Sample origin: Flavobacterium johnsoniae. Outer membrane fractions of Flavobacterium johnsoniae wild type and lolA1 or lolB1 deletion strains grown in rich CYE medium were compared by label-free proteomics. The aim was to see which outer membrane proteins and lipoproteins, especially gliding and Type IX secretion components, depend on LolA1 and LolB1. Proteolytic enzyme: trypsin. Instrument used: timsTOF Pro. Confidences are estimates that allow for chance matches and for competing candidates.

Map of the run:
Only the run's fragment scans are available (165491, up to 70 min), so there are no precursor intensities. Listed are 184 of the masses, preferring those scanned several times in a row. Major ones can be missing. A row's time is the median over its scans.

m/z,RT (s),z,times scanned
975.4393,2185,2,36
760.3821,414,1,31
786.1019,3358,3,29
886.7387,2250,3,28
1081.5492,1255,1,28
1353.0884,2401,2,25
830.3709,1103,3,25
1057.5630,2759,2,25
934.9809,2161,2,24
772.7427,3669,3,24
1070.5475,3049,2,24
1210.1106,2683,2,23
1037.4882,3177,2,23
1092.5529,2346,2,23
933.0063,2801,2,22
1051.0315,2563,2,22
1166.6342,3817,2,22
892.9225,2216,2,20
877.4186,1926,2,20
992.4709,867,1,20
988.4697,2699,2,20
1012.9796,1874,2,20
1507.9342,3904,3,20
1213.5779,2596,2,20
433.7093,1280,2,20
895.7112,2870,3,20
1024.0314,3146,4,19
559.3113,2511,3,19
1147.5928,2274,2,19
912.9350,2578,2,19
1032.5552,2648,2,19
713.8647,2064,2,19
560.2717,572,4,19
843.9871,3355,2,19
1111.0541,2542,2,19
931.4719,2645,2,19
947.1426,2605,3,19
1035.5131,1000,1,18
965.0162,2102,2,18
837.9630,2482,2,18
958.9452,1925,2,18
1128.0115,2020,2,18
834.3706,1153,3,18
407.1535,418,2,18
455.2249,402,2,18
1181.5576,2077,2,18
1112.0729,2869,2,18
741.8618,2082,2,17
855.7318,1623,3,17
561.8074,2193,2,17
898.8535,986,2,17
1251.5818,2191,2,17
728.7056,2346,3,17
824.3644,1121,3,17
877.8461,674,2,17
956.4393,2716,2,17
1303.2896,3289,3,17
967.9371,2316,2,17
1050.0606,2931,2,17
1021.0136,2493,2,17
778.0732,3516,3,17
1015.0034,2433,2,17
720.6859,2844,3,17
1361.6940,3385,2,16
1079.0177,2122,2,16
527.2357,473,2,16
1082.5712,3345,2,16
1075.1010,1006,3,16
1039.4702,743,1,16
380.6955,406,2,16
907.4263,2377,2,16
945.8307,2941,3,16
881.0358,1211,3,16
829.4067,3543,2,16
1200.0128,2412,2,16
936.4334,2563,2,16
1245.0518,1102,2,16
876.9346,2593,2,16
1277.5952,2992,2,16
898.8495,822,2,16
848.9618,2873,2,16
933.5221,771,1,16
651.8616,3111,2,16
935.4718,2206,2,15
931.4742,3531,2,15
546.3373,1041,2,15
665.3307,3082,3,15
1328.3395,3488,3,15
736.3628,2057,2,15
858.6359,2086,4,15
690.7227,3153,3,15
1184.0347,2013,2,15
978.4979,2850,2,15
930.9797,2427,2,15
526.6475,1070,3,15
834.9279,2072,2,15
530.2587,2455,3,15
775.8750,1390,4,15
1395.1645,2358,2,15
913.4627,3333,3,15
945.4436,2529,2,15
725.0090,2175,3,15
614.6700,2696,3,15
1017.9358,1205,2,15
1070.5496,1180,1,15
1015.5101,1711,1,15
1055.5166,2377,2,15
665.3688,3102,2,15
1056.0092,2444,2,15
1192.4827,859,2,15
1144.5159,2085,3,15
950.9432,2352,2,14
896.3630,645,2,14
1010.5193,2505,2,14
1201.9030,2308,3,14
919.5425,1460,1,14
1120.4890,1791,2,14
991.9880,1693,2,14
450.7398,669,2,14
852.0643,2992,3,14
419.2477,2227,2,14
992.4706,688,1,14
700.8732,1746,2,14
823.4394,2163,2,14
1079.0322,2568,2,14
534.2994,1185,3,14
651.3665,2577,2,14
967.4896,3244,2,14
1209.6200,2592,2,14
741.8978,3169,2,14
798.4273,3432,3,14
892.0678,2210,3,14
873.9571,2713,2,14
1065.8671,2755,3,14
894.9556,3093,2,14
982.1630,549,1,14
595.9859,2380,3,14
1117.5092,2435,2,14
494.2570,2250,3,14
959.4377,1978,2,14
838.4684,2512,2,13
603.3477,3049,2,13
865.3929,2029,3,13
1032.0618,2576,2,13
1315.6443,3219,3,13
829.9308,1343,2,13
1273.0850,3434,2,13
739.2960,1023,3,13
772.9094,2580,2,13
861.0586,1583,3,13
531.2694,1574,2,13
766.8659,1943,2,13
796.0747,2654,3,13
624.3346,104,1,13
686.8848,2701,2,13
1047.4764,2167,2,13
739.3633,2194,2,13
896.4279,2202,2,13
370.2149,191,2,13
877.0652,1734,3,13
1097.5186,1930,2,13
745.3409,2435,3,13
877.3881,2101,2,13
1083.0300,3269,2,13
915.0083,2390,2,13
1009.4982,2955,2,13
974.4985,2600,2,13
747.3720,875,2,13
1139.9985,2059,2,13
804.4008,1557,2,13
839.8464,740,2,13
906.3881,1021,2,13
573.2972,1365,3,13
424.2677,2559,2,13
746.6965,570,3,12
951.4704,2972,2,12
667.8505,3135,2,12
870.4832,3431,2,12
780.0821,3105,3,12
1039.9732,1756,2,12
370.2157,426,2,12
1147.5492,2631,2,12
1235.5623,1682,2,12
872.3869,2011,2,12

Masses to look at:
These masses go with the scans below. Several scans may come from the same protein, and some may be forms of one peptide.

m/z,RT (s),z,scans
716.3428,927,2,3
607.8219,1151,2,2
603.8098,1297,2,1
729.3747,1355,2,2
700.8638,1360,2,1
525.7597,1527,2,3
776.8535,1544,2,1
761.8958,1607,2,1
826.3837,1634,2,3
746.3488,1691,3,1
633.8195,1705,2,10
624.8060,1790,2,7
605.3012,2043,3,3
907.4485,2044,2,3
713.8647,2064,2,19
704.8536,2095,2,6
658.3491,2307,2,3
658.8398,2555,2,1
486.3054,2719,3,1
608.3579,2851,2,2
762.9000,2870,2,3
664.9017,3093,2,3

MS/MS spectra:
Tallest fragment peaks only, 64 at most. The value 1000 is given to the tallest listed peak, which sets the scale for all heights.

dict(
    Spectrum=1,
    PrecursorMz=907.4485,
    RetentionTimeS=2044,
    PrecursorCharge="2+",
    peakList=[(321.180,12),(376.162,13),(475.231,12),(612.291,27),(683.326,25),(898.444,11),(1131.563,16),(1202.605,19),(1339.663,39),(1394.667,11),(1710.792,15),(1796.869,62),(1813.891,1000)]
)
Suggested sequence: NFNVHAGGYASYLVSSK (90%)
From: Outer membrane protein beta-barrel domain-containing protein (Fjoh_2314, A5FHH3)
Marked peaks: 321.180 [y_3], 376.162 [b_3], 475.231 [b_4], 612.291 [b_5], 683.326 [b_6], 898.444 [prec-H2O++], 1131.563 [y_11], 1202.605 [y_12], 1339.663 [y_13], 1394.667 [b_13], 1813.891 [prec]

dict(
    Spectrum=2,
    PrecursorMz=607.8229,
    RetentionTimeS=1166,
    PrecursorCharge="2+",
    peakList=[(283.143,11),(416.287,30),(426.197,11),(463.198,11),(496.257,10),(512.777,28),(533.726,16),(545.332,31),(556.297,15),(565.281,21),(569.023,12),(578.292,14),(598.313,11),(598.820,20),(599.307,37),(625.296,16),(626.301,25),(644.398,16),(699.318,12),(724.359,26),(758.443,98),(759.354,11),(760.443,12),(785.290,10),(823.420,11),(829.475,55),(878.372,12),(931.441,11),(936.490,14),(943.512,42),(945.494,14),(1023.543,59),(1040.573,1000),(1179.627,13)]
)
Suggested sequence: SSPNANVEVVAK (99%)
From: precorrin-2 dehydrogenase (Fjoh_1506, A5FJT8)
Marked peaks: 416.287 [y_4], 545.332 [y_5], 598.820 [prec-H2O++], 599.307 [prec-NH3++], 625.296 [internal PNANVE], 644.398 [y_6], 758.443 [y_7], 829.475 [y_8], 943.512 [y_9], 1023.543 [y_10-NH3], 1040.573 [y_10]

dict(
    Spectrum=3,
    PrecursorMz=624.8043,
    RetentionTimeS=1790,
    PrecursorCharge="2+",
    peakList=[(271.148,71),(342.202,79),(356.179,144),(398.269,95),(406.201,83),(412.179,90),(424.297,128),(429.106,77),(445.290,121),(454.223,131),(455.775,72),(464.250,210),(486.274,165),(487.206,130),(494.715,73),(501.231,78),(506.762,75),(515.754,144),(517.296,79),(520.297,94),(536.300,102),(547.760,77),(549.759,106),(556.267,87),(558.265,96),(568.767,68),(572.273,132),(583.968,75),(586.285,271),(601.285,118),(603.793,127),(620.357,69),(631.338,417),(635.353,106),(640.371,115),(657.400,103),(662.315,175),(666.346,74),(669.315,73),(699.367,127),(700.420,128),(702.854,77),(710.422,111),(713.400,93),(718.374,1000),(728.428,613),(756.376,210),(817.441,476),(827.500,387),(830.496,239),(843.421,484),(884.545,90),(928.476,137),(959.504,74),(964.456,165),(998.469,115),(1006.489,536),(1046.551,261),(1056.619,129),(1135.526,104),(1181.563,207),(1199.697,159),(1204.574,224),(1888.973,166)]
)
Suggested sequence: LEYSGLVDGD[Dehydrated]AK (45%); else LEYSGLVD[Dehydrated]GDAK (45%)
The peaks do not settle the modification site.
From: Outer membrane protein beta-barrel domain-containing protein (Fjoh_2314, A5FHH3)
Marked peaks (first sequence): 406.201 [b_3], 487.206 [y_5], 586.285 [y_6], 699.367 [y_7], 756.376 [y_8], 843.421 [y_9], 1006.489 [y_10], 1135.526 [y_11]

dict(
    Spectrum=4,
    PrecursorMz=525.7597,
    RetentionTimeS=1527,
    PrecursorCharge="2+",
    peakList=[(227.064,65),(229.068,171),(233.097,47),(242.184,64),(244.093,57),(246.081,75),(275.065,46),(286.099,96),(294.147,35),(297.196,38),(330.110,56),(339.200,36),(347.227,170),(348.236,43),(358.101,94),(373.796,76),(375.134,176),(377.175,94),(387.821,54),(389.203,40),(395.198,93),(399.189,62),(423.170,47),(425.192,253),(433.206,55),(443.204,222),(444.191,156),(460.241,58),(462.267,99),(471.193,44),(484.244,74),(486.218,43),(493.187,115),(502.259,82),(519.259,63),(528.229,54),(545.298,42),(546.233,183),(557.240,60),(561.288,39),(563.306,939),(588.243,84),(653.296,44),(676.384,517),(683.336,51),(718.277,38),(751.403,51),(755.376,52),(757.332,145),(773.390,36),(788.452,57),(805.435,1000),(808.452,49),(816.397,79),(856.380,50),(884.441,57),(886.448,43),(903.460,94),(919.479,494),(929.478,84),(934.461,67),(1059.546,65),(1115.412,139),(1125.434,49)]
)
Suggested sequence: MNEITDSLK (99%)
From: precorrin-2 dehydrogenase (Fjoh_1506, A5FJT8)
Marked peaks: 229.068 [b_2-NH3], 244.093 [internal NE], 347.227 [y_3], 358.101 [b_3-NH3], 375.134 [b_3], 460.241 [y_8++], 471.193 [b_4-NH3], 545.298 [y_5-H2O], 563.306 [y_5], 676.384 [y_6], 805.435 [y_7], 919.479 [y_8]

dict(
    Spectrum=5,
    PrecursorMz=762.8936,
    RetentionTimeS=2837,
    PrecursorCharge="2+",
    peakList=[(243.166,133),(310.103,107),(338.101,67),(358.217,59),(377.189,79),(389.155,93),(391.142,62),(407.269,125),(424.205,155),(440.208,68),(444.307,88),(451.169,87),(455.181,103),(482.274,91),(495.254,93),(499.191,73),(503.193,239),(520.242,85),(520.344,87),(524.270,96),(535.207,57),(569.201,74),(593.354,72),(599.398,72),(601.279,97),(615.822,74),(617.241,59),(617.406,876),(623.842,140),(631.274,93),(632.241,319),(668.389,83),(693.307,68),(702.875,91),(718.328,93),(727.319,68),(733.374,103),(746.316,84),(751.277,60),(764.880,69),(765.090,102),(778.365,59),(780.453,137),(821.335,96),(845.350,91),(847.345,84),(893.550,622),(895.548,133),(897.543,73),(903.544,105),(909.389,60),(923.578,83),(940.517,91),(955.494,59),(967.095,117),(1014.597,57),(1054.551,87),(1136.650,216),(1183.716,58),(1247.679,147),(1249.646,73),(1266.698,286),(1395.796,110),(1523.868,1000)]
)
Suggested sequence: MEQNELYPIFLK (99%)
From: precorrin-2 dehydrogenase (Fjoh_1506, A5FJT8)
Marked peaks: 243.166 [y_2-NH3], 358.217 [internal PIF], 389.155 [b_3], 407.269 [y_3], 503.193 [b_4], 520.242 [internal NELY], 520.344 [y_4], 617.406 [y_5], 623.842 [y_10-H2O++], 632.241 [b_5], 727.319 [b_6-H2O], 780.453 [y_6], 893.550 [y_7], 1136.650 [y_9], 1247.679 [y_10-NH3]

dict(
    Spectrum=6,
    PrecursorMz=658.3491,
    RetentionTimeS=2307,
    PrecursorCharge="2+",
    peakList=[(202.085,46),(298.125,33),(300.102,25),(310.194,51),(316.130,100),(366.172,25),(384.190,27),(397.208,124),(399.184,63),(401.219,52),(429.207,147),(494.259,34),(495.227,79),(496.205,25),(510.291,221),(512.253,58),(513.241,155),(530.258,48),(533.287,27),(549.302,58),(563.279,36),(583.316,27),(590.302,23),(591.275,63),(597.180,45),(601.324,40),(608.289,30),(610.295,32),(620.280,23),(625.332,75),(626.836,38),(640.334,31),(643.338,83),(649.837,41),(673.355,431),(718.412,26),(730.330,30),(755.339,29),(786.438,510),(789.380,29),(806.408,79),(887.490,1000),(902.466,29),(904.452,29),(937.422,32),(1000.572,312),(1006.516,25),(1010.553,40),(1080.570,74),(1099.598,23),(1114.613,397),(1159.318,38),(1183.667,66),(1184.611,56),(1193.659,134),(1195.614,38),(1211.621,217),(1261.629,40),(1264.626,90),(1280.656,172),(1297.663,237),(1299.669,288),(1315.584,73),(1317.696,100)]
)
Suggested sequence: NSNLTLYLSYK (99%)
From: Outer membrane protein beta-barrel domain-containing protein (Fjoh_2314, A5FHH3)
Marked peaks: 202.085 [b_2], 316.130 [b_3], 397.208 [y_3], 429.207 [b_4], 510.291 [y_4], 512.253 [b_5-H2O], 530.258 [b_5], 549.302 [y_9-NH3++], 601.324 [y_10++], 625.332 [b_6-H2O], 643.338 [b_6], 649.837 [prec-NH3++], 673.355 [y_5], 786.438 [y_6], 789.380 [b_7-NH3], 806.408 [b_7], 887.490 [y_7], 902.466 [b_8-NH3], 1000.572 [y_8], 1006.516 [b_9], 1114.613 [y_9], 1184.611 [y_10-NH3]

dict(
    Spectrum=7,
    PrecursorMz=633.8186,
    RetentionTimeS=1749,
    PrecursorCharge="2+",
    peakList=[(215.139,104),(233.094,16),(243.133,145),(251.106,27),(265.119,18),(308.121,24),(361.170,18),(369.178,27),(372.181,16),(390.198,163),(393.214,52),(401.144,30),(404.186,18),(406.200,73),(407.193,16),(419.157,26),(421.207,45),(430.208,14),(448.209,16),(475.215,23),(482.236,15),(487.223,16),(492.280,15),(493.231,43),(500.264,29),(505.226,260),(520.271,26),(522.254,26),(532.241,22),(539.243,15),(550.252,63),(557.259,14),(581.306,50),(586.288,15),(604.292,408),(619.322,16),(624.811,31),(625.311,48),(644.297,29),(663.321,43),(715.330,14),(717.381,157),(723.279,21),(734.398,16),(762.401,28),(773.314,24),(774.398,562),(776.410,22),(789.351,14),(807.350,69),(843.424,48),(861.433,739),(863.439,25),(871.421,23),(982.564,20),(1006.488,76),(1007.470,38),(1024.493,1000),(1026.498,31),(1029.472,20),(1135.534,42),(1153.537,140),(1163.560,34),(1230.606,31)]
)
Suggested sequence: LEYSGLVDGDAK (99%)
From: Outer membrane protein beta-barrel domain-containing protein (Fjoh_2314, A5FHH3)
Marked peaks: 215.139 [a_2], 243.133 [b_2], 372.181 [y_4-H2O], 390.198 [y_4], 406.200 [b_3], 421.207 [internal YSGL], 475.215 [b_4-H2O], 487.223 [y_5-H2O], 493.231 [b_4], 505.226 [y_5], 522.254 [a_5], 532.241 [b_5-H2O], 550.252 [b_5], 586.288 [y_6-H2O], 604.292 [y_6], 624.811 [prec-H2O++], 625.311 [prec-NH3++], 717.381 [y_7], 762.401 [b_7], 774.398 [y_8], 843.424 [y_9-H2O], 861.433 [y_9], 1006.488 [y_10-H2O], 1007.470 [y_10-NH3], 1024.493 [y_10], 1135.534 [y_11-H2O], 1153.537 [y_11]

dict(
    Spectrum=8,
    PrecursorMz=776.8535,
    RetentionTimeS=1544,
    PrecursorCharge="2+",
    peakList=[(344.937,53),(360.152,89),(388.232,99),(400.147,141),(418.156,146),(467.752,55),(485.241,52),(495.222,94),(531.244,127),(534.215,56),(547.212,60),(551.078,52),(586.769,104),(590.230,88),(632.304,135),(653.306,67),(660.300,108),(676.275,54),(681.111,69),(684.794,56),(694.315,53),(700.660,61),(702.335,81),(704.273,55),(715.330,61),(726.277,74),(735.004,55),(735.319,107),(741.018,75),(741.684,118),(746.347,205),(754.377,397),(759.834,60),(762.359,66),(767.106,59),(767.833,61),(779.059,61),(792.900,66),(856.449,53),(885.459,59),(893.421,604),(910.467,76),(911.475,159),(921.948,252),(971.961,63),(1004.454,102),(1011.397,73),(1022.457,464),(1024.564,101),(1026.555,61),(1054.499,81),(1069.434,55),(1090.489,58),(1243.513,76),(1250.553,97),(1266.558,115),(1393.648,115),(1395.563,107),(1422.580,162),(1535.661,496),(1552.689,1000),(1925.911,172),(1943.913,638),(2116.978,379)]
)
Suggested sequence: TGSGDIEFNEDVNR (99%)
From: Outer membrane protein beta-barrel domain-containing protein (Fjoh_2314, A5FHH3)
Marked peaks: 388.232 [y_3], 400.147 [b_5-H2O], 418.156 [b_5], 531.244 [b_6], 632.304 [y_5], 746.347 [y_6], 893.421 [y_7], 1004.454 [y_8-H2O], 1022.457 [y_8], 1552.689 [prec]

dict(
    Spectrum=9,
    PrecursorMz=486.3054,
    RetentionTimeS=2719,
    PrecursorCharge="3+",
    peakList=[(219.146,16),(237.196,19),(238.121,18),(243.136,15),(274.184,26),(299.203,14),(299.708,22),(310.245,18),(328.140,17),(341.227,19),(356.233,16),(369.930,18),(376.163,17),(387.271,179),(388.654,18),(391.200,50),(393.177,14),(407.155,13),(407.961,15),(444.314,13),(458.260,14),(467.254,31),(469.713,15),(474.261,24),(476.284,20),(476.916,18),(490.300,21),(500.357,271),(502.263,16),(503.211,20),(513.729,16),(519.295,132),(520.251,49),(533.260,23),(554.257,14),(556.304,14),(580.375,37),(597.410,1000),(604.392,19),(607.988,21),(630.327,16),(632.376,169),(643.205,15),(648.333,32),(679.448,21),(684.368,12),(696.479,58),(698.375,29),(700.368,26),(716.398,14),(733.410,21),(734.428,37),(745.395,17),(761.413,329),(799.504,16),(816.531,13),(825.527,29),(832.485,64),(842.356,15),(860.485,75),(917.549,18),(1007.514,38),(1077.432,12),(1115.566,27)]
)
Suggested sequence: KLNYIEVPLLVR (99%)
From: Outer membrane protein beta-barrel domain-containing protein (Fjoh_2314, A5FHH3)
Marked peaks: 243.136 [internal IE], 274.184 [y_2], 299.203 [y_5++], 356.233 [b_3], 387.271 [y_3], 391.200 [internal LNY], 500.357 [y_4], 502.263 [b_4-NH3], 519.295 [b_4], 580.375 [y_5-NH3], 597.410 [y_5], 632.376 [b_5], 679.448 [y_6-NH3], 696.479 [y_6], 761.413 [b_6], 825.527 [y_7], 860.485 [b_7]

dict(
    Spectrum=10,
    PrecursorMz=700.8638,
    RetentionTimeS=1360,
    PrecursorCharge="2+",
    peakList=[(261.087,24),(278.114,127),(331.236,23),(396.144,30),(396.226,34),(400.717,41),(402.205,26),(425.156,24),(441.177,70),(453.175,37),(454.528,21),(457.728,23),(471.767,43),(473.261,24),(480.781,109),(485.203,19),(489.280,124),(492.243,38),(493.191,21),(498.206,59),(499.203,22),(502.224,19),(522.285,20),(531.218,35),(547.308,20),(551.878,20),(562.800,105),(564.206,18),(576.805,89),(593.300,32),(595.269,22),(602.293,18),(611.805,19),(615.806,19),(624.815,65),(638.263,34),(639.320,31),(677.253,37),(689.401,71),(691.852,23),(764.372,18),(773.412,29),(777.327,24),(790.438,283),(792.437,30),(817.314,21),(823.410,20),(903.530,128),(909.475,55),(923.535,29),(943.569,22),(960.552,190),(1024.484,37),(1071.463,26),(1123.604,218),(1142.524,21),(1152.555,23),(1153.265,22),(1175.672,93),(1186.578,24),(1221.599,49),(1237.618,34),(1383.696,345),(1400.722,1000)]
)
Suggested sequence: YNYGLTTVGKER (99%)
From: Outer membrane protein beta-barrel domain-containing protein (Fjoh_2314, A5FHH3)
Marked peaks: 261.087 [b_2-NH3], 278.114 [b_2], 441.177 [b_3], 471.767 [y_9-H2O++], 480.781 [y_9++], 489.280 [y_4], 498.206 [b_4], 689.401 [y_6], 691.852 [prec-H2O++], 773.412 [y_7-NH3], 790.438 [y_7], 903.530 [y_8], 960.552 [y_9], 1123.604 [y_10], 1400.722 [prec]

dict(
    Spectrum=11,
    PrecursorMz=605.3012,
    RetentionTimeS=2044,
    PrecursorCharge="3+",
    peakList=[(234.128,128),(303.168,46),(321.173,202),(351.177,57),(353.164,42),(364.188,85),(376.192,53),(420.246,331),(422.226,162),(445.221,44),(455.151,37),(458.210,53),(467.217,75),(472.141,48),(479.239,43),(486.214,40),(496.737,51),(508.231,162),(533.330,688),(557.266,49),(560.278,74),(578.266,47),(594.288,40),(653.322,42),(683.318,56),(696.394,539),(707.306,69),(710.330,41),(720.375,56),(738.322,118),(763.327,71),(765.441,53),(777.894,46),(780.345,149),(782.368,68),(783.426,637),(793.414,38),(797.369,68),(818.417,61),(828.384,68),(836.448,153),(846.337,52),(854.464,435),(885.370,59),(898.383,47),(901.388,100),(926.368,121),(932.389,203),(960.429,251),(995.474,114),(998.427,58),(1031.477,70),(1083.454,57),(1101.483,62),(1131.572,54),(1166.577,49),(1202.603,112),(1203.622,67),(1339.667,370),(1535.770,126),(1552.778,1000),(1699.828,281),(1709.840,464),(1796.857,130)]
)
The same neutral mass as scan 1, in a different charge state and at about the same time. Recurring here: scan 1's y_11, y_12 and y_13.
Suggested sequence: NFNVHAGGYASYLVSSK (99%)
From: Outer membrane protein beta-barrel domain-containing protein (Fjoh_2314, A5FHH3)
Marked peaks: 303.168 [y_3-H2O], 351.177 [internal NVH], 364.188 [internal SYL], 420.246 [y_4], 533.330 [y_5], 696.394 [y_6], 780.345 [b_8-NH3], 782.368 [b_15-NH3++], 783.426 [y_7], 797.369 [b_8], 836.448 [y_8-H2O], 854.464 [y_8], 960.429 [b_9], 1031.477 [b_10], 1101.483 [b_11-NH3], 1131.572 [y_11], 1202.603 [y_12], 1339.667 [y_13], 1552.778 [y_15]

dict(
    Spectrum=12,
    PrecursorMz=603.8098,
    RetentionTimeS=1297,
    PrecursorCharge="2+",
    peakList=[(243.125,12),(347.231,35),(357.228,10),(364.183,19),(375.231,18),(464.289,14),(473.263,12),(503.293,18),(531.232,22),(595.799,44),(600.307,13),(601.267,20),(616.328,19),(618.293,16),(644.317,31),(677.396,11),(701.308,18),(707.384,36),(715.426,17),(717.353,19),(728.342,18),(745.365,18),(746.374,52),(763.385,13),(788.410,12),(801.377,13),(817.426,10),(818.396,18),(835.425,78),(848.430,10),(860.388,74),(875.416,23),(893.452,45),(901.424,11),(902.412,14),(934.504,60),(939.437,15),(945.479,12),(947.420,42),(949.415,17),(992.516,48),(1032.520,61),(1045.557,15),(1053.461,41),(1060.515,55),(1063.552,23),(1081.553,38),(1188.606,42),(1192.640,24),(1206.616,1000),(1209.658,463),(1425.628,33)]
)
Suggested sequence: RMNEITDSLK (90%)
From: precorrin-2 dehydrogenase (Fjoh_1506, A5FJT8)
Marked peaks: 347.231 [y_3], 364.183 [b_6-H2O++], 531.232 [b_4], 644.317 [b_5], 728.342 [b_6-NH3], 745.365 [b_6], 788.410 [y_7-NH3], 860.388 [b_7], 947.420 [b_8], 1032.520 [y_9-H2O], 1060.515 [b_9], 1206.616 [prec]

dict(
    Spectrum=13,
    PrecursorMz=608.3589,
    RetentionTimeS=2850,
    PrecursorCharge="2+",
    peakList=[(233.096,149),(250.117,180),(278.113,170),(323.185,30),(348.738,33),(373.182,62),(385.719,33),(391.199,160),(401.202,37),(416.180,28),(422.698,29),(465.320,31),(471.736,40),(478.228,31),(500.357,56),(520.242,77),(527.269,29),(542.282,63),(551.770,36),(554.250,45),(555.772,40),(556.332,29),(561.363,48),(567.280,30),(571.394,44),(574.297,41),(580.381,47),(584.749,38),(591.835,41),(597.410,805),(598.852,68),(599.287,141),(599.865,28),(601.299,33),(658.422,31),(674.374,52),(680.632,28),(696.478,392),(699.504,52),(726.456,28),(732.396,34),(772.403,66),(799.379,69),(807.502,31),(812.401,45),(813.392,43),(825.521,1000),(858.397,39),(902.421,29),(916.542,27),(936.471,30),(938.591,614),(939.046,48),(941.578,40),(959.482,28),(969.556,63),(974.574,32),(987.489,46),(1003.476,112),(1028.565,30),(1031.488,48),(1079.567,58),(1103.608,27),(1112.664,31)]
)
Against scan 9, the neutral mass is about 241.19 Da lighter. Shared peaks include scan 9's y_4, y_5, y_6 and y_7.
Suggested sequence: NYIEVPLLVR (99%)
From: Outer membrane protein beta-barrel domain-containing protein (Fjoh_2314, A5FHH3)
Marked peaks: 250.117 [a_2], 278.113 [b_2], 391.199 [b_3], 500.357 [y_4], 520.242 [b_4], 580.381 [y_5-NH3], 597.410 [y_5], 601.299 [b_5-H2O], 696.478 [y_6], 825.521 [y_7]

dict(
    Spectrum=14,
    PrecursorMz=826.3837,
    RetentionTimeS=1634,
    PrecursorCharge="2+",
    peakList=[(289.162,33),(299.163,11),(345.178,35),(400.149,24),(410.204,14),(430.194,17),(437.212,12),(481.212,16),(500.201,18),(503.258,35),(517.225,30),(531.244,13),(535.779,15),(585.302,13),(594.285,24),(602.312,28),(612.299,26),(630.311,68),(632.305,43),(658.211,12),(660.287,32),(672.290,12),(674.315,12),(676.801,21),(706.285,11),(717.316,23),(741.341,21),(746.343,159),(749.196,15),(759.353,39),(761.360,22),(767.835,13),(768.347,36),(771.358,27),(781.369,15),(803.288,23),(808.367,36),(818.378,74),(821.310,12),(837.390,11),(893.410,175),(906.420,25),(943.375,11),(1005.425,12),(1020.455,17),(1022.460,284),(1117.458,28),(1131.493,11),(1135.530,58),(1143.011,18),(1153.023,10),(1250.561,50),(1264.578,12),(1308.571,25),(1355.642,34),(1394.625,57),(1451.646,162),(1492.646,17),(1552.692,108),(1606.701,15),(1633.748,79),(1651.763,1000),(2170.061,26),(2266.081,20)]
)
Compared with scan 8, the neutral mass is about 99.06 Da heavier. Recurring here: that scan's y_5, y_6, y_7 and y_8. Shifted by that mass: that scan's b_5 to 517.225 (b_6 here), b_6 to 630.311 (b_7 here).
Suggested sequence: VTGSGDIEFNEDVNR (99%)
From: Outer membrane protein beta-barrel domain-containing protein (Fjoh_2314, A5FHH3)
Marked peaks: 289.162 [y_2], 345.178 [b_4], 503.258 [y_4], 517.225 [b_6], 602.312 [a_7], 612.299 [b_7-H2O], 630.311 [b_7], 632.305 [y_5], 717.316 [y_13-H2O++], 741.341 [b_8-H2O], 746.343 [y_6], 759.353 [b_8], 767.835 [y_14-H2O++], 893.410 [y_7], 906.420 [b_9], 1005.425 [y_8-NH3], 1020.455 [b_10], 1022.460 [y_8], 1131.493 [b_11-H2O], 1135.530 [y_9], 1250.561 [y_10], 1394.625 [y_12], 1451.646 [y_13], 1552.692 [y_14], 1651.763 [prec]

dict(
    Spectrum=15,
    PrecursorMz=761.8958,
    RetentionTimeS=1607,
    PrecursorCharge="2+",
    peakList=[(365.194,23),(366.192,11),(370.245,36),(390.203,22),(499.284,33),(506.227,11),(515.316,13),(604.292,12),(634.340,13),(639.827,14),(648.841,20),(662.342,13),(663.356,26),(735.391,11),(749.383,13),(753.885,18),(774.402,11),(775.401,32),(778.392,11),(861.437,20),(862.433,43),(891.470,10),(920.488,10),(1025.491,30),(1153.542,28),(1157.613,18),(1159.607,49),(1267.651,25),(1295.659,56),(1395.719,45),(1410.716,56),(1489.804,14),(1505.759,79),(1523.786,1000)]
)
Relative to scan 7, this peptide measures about 256.15 Da heavier. Shared peaks include that scan's y_4, y_6, y_8, y_9 and y_11. Shifted by that mass: scan 7's b_2 to 499.284 (b_5 here), b_3 to 662.342 (b_6 here), b_4 to 749.383 (b_7 here).
Suggested sequence: GAKLEYSGLVDGDAK (90%)
From: Outer membrane protein beta-barrel domain-containing protein (Fjoh_2314, A5FHH3)
Marked peaks: 366.192 [b_7-H2O++], 370.245 [b_4], 390.203 [y_4], 499.284 [b_5], 604.292 [y_6], 662.342 [b_6], 749.383 [b_7], 774.402 [y_8], 861.437 [y_9], 1153.542 [y_11]

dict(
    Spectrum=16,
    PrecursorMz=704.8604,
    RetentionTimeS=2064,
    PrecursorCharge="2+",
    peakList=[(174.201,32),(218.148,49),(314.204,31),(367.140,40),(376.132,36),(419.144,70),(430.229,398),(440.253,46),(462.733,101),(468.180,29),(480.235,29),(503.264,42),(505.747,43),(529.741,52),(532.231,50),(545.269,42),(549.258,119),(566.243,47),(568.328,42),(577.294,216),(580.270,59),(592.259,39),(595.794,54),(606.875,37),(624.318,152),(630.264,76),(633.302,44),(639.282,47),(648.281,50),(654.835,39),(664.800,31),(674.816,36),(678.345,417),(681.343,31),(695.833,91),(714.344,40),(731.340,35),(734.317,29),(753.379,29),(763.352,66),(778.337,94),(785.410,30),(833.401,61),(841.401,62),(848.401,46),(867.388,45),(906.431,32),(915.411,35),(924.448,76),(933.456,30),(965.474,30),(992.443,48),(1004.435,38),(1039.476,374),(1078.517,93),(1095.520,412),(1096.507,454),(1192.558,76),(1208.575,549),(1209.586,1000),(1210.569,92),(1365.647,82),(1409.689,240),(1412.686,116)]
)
Suggested sequence: TVLGNT[Dehydrated]YTFPDAK (90%)
From: Outer membrane protein beta-barrel domain-containing protein (Fjoh_2314, A5FHH3)
Marked peaks: 218.148 [y_2], 314.204 [b_3], 430.229 [y_4], 462.733 [y_8++], 577.294 [y_5], 595.794 [y_11-H2O++], 678.345 [y_6], 714.344 [b_7-NH3], 841.401 [y_7], 906.431 [y_8-H2O], 924.448 [y_8], 1095.520 [y_10], 1208.575 [y_11]

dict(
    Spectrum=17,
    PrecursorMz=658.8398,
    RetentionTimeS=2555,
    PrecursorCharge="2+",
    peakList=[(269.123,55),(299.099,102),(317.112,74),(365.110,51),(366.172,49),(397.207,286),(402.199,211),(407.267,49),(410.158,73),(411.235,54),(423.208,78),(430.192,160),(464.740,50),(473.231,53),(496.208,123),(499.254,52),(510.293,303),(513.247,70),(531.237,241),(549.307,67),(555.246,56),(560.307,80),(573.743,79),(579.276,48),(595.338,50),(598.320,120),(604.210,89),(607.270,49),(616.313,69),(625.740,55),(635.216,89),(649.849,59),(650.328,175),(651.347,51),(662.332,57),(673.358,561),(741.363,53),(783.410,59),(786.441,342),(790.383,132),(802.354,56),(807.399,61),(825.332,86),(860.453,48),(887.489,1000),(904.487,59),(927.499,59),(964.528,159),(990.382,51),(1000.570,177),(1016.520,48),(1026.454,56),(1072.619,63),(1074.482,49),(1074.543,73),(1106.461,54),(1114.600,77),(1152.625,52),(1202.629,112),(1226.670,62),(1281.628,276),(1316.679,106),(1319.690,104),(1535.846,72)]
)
Against scan 6, the neutral mass is about 0.98 Da heavier. Recurring here: scan 6's y_3, y_4, y_5, y_6, y_7, y_8 and y_9. Moved by the same mass: scan 6's b_3 to 317.112, b_4 to 430.192, b_5 to 531.237, b_7 to 807.399.
Suggested sequence: N[Deamidated]SNLTLYLSYK (60%); else NSN[Deamidated]LTLYLSYK (35%)
The peaks do not settle the modification site.
From: Outer membrane protein beta-barrel domain-containing protein (Fjoh_2314, A5FHH3)
Marked peaks (first sequence): 299.099 [b_3-H2O], 317.112 [b_3], 397.207 [y_3], 402.199 [a_4], 430.192 [b_4], 510.293 [y_4], 531.237 [b_5], 549.307 [y_9-NH3++], 650.328 [prec-NH3++], 673.358 [y_5], 786.441 [y_6], 807.399 [b_7], 887.489 [y_7], 1000.570 [y_8], 1114.600 [y_9], 1316.679 [prec]

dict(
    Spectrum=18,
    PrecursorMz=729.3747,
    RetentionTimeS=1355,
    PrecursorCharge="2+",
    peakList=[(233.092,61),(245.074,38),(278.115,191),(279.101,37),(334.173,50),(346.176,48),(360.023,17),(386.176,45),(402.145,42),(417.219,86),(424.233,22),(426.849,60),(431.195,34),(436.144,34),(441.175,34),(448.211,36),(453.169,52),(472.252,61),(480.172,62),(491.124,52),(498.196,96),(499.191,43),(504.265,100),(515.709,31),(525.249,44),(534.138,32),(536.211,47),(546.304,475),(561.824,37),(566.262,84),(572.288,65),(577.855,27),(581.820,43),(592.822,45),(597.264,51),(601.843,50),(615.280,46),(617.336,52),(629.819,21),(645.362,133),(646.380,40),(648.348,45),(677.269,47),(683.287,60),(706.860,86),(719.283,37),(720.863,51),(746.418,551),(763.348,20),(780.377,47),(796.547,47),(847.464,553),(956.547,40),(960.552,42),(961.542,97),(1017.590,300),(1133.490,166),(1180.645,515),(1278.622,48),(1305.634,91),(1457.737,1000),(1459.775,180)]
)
Relative to scan 10, this peptide measures about 57.02 Da heavier. The peaks in common include scan 10's b_2, b_3 and b_4. Moved by the same mass: scan 10's y_4 to 546.304, y_6 to 746.418, y_7 to 847.464, y_8 to 960.552, y_10 to 1180.645.
Suggested sequence: YNYGLTTVGK[Carbamidomethyl]ER (65%); else YNYGLTTVGKE[Carbamidomethyl]R (5%)
The peaks do not settle the modification site.
From: Outer membrane protein beta-barrel domain-containing protein (Fjoh_2314, A5FHH3), if the peptide is right
Marked peaks (first sequence): 278.115 [b_2], 424.233 [y_7++], 441.175 [b_3], 472.252 [y_3-NH3], 498.196 [b_4], 546.304 [y_4], 581.820 [y_10-H2O++], 645.362 [y_5], 720.863 [prec-NH3++], 746.418 [y_6], 847.464 [y_7], 960.552 [y_8], 1180.645 [y_10], 1457.737 [prec]

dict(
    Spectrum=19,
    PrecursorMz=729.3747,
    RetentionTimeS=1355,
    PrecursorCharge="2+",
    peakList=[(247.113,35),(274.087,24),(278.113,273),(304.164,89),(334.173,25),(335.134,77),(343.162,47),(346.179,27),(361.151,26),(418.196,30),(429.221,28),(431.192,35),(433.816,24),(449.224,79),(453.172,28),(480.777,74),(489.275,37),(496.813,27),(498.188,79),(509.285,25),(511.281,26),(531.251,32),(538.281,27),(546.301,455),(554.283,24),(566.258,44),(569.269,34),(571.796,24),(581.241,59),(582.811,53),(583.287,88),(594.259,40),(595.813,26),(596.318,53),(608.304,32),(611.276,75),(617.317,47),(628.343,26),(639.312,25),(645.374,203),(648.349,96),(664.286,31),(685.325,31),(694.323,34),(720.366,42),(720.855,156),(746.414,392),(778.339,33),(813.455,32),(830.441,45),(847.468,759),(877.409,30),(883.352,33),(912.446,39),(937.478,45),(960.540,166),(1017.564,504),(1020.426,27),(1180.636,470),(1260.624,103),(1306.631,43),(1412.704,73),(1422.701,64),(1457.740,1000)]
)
Compared with scan 10, the neutral mass is about 57.02 Da heavier. Recurring here: scan 10's b_2. Moved by the same mass: scan 10's y_4 to 546.301, y_6 to 746.414, y_7 to 847.468, y_8 to 960.540, y_9 to 1017.564.
Suggested sequence: YNYGLTTVGK[Carbamidomethyl]ER (75%)
From: Outer membrane protein beta-barrel domain-containing protein (Fjoh_2314, A5FHH3), if the peptide is right
Marked peaks: 278.113 [b_2], 304.164 [y_2], 334.173 [internal YGL], 335.134 [internal NYG], 480.777 [y_8++], 489.275 [y_3], 509.285 [y_9++], 546.301 [y_4], 583.287 [a_5], 594.259 [b_5-NH3], 611.276 [b_5], 628.343 [y_5-NH3], 645.374 [y_5], 694.323 [b_6-H2O], 720.366 [prec-H2O++], 720.855 [prec-NH3++], 746.414 [y_6], 830.441 [y_7-NH3], 847.468 [y_7], 912.446 [b_8], 960.540 [y_8], 1017.564 [y_9], 1180.636 [y_10], 1457.740 [prec]

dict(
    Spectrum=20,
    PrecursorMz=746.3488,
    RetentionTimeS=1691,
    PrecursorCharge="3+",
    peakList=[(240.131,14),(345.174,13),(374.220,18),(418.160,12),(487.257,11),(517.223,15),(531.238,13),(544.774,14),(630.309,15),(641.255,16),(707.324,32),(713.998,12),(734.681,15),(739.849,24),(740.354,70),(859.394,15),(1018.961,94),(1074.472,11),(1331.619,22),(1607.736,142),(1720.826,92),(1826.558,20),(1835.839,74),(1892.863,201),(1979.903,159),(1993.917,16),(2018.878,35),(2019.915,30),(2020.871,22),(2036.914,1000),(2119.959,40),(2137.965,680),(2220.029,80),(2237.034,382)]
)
Relative to scan 14, this peptide measures about 585.27 Da heavier. Recurring here: scan 14's b_4, b_6 and b_7. Moved by the same mass: that scan's y_6 to 1331.619 (y_11 here), y_8 to 1607.736 (y_13 here), y_9 to 1720.826 (y_14 here), y_10 to 1835.839 (y_15 here), y_12 to 1979.903 (y_17 here).
Suggested sequence: VTGSGDIEFNEDVNRDDLNK (99%)
From: Outer membrane protein beta-barrel domain-containing protein (Fjoh_2314, A5FHH3)
Marked peaks: 240.131 [b_3-H2O], 345.174 [b_4], 487.257 [y_8++], 517.223 [b_6], 544.774 [y_9++], 630.309 [b_7], 739.849 [y_12++], 1018.961 [y_18++], 1331.619 [y_11], 1607.736 [y_13], 1720.826 [y_14], 1835.839 [y_15], 1892.863 [y_16], 1979.903 [y_17], 2036.914 [y_18], 2119.959 [y_19-H2O], 2137.965 [y_19], 2237.034 [prec]

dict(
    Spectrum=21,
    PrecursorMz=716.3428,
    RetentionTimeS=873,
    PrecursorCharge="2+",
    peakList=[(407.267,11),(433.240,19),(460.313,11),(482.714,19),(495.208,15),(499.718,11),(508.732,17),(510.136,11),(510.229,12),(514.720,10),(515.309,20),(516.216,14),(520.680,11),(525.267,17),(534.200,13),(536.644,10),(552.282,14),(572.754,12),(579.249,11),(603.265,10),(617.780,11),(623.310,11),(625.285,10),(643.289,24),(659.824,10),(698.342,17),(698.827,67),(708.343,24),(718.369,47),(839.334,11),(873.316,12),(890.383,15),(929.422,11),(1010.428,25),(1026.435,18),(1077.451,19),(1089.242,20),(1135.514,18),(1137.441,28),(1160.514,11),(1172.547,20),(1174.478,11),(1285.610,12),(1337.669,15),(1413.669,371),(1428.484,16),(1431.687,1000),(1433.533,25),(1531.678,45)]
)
Suggested sequence: unassigned

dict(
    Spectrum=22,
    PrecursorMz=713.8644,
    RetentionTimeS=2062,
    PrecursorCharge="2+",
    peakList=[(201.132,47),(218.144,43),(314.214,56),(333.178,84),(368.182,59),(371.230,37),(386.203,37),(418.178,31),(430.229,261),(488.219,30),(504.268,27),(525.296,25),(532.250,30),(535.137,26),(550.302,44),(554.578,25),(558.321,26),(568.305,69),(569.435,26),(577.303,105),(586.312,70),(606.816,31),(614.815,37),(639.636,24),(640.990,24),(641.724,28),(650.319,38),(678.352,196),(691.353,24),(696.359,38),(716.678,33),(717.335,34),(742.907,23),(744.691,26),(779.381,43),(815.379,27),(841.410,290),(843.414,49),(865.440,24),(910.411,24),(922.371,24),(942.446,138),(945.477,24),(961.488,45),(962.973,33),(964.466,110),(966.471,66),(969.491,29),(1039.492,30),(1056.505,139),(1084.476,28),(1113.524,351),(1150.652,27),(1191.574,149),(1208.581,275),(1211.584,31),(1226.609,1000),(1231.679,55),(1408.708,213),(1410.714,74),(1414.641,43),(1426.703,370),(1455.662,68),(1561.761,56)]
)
Against scan 16, this peptide measures about 18.01 Da heavier. The peaks in common include that scan's y_4, y_5, y_6 and y_7. Moved by the same mass: that scan's y_10 to 1113.524, y_11 to 1226.609.
Suggested sequence: TVLGNTYTFPDAK (99%)
From: Outer membrane protein beta-barrel domain-containing protein (Fjoh_2314, A5FHH3)
Marked peaks: 333.178 [y_3], 371.230 [b_4], 386.203 [internal LGNT], 430.229 [y_4], 568.305 [b_6-H2O], 577.303 [y_5], 678.352 [y_6], 841.410 [y_7], 1056.505 [y_9], 1113.524 [y_10], 1191.574 [b_11-H2O], 1226.609 [y_11]

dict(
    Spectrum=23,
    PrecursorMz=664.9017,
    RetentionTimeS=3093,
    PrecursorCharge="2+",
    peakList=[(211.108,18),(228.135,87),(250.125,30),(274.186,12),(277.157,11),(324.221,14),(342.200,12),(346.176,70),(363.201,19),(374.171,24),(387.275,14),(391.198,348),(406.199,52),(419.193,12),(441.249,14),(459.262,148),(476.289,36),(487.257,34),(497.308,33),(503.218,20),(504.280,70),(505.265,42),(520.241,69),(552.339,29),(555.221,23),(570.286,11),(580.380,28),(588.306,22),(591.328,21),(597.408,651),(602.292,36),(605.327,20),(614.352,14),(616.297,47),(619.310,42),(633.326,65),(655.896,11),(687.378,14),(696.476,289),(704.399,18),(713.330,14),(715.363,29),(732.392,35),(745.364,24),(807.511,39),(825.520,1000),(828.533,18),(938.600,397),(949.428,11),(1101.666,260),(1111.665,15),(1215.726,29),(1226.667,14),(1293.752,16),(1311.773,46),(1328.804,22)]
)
Relative to scan 13, the neutral mass is about 113.09 Da heavier. The peaks in common include scan 13's y_5, y_6 and y_7. Moved by the same mass: scan 13's b_2 to 391.198 (b_3 here), b_3 to 504.280 (b_4 here), b_4 to 633.326 (b_5 here).
Suggested sequence: LNYIEVPLLVR (99%)
From: Outer membrane protein beta-barrel domain-containing protein (Fjoh_2314, A5FHH3)
Marked peaks: 211.108 [b_2-NH3], 228.135 [b_2], 274.186 [y_2], 277.157 [internal YI], 342.200 [internal IEV], 363.201 [a_3], 374.171 [b_3-NH3], 387.275 [y_3], 391.198 [b_3], 406.199 [internal YIE], 476.289 [a_4], 487.257 [b_4-NH3], 504.280 [b_4], 505.265 [internal YIEV], 520.241 [internal NYIE], 580.380 [y_5-NH3], 597.408 [y_5], 605.327 [a_5], 616.297 [b_5-NH3], 633.326 [b_5], 655.896 [prec-H2O++], 696.476 [y_6], 704.399 [a_6], 715.363 [b_6-NH3], 732.392 [b_6], 807.511 [y_7-H2O], 825.520 [y_7], 938.600 [y_8], 1101.666 [y_9], 1215.726 [y_10]

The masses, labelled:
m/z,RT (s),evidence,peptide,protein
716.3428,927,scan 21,unknown,-
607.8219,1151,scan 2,SSPNANVEVVAK,precorrin-2 dehydrogenase (A5FJT8)
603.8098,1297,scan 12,RMNEITDSLK,precorrin-2 dehydrogenase (A5FJT8)
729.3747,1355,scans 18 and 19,YNYGLTTVGK[Carbamidomethyl]ER (uncertain),"Outer membrane protein beta-barrel domain-containing protein (A5FHH3), if the peptide is right"
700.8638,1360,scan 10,YNYGLTTVGKER,Outer membrane protein beta-barrel domain-containing protein (A5FHH3)
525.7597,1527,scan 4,MNEITDSLK,precorrin-2 dehydrogenase (A5FJT8)
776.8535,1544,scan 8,TGSGDIEFNEDVNR,Outer membrane protein beta-barrel domain-containing protein (A5FHH3)
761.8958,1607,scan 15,GAKLEYSGLVDGDAK,Outer membrane protein beta-barrel domain-containing protein (A5FHH3)
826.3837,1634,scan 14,VTGSGDIEFNEDVNR,Outer membrane protein beta-barrel domain-containing protein (A5FHH3)
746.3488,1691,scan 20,VTGSGDIEFNEDVNRDDLNK,Outer membrane protein beta-barrel domain-containing protein (A5FHH3)
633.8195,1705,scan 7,LEYSGLVDGDAK,Outer membrane protein beta-barrel domain-containing protein (A5FHH3)
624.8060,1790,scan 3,LEYSGLVDGD[Dehydrated]AK (site uncertain),Outer membrane protein beta-barrel domain-containing protein (A5FHH3)
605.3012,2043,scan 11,NFNVHAGGYASYLVSSK,Outer membrane protein beta-barrel domain-containing protein (A5FHH3)
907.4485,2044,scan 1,NFNVHAGGYASYLVSSK,Outer membrane protein beta-barrel domain-containing protein (A5FHH3)
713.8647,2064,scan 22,TVLGNTYTFPDAK,Outer membrane protein beta-barrel domain-containing protein (A5FHH3)
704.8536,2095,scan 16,TVLGNT[Dehydrated]YTFPDAK,Outer membrane protein beta-barrel domain-containing protein (A5FHH3)
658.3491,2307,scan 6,NSNLTLYLSYK,Outer membrane protein beta-barrel domain-containing protein (A5FHH3)
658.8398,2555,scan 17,N[Deamidated]SNLTLYLSYK (site uncertain),Outer membrane protein beta-barrel domain-containing protein (A5FHH3)
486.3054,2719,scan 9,KLNYIEVPLLVR,Outer membrane protein beta-barrel domain-containing protein (A5FHH3)
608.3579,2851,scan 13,NYIEVPLLVR,Outer membrane protein beta-barrel domain-containing protein (A5FHH3)
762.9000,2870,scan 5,MEQNELYPIFLK,precorrin-2 dehydrogenase (A5FJT8)
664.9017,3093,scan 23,LNYIEVPLLVR,Outer membrane protein beta-barrel domain-containing protein (A5FHH3)

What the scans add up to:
- Scans 1, 3, 6, 7, 8, 9, 10, 11, 13, 14, 15, 16, 17, 20, 22 and 23: 12 peptides of Outer membrane protein beta-barrel domain-containing protein (Fjoh_2314, A5FHH3). These scans cover residues 86-100, 102-113, 119-155 and 177-212 of its 214 residues. Scans 18 and 19 may belong here too.
- Scans 2, 4, 5 and 12: 4 peptides of precorrin-2 dehydrogenase (Fjoh_1506, A5FJT8). These scans cover residues 1-12, 37-48 and 181-190 of its 194 residues.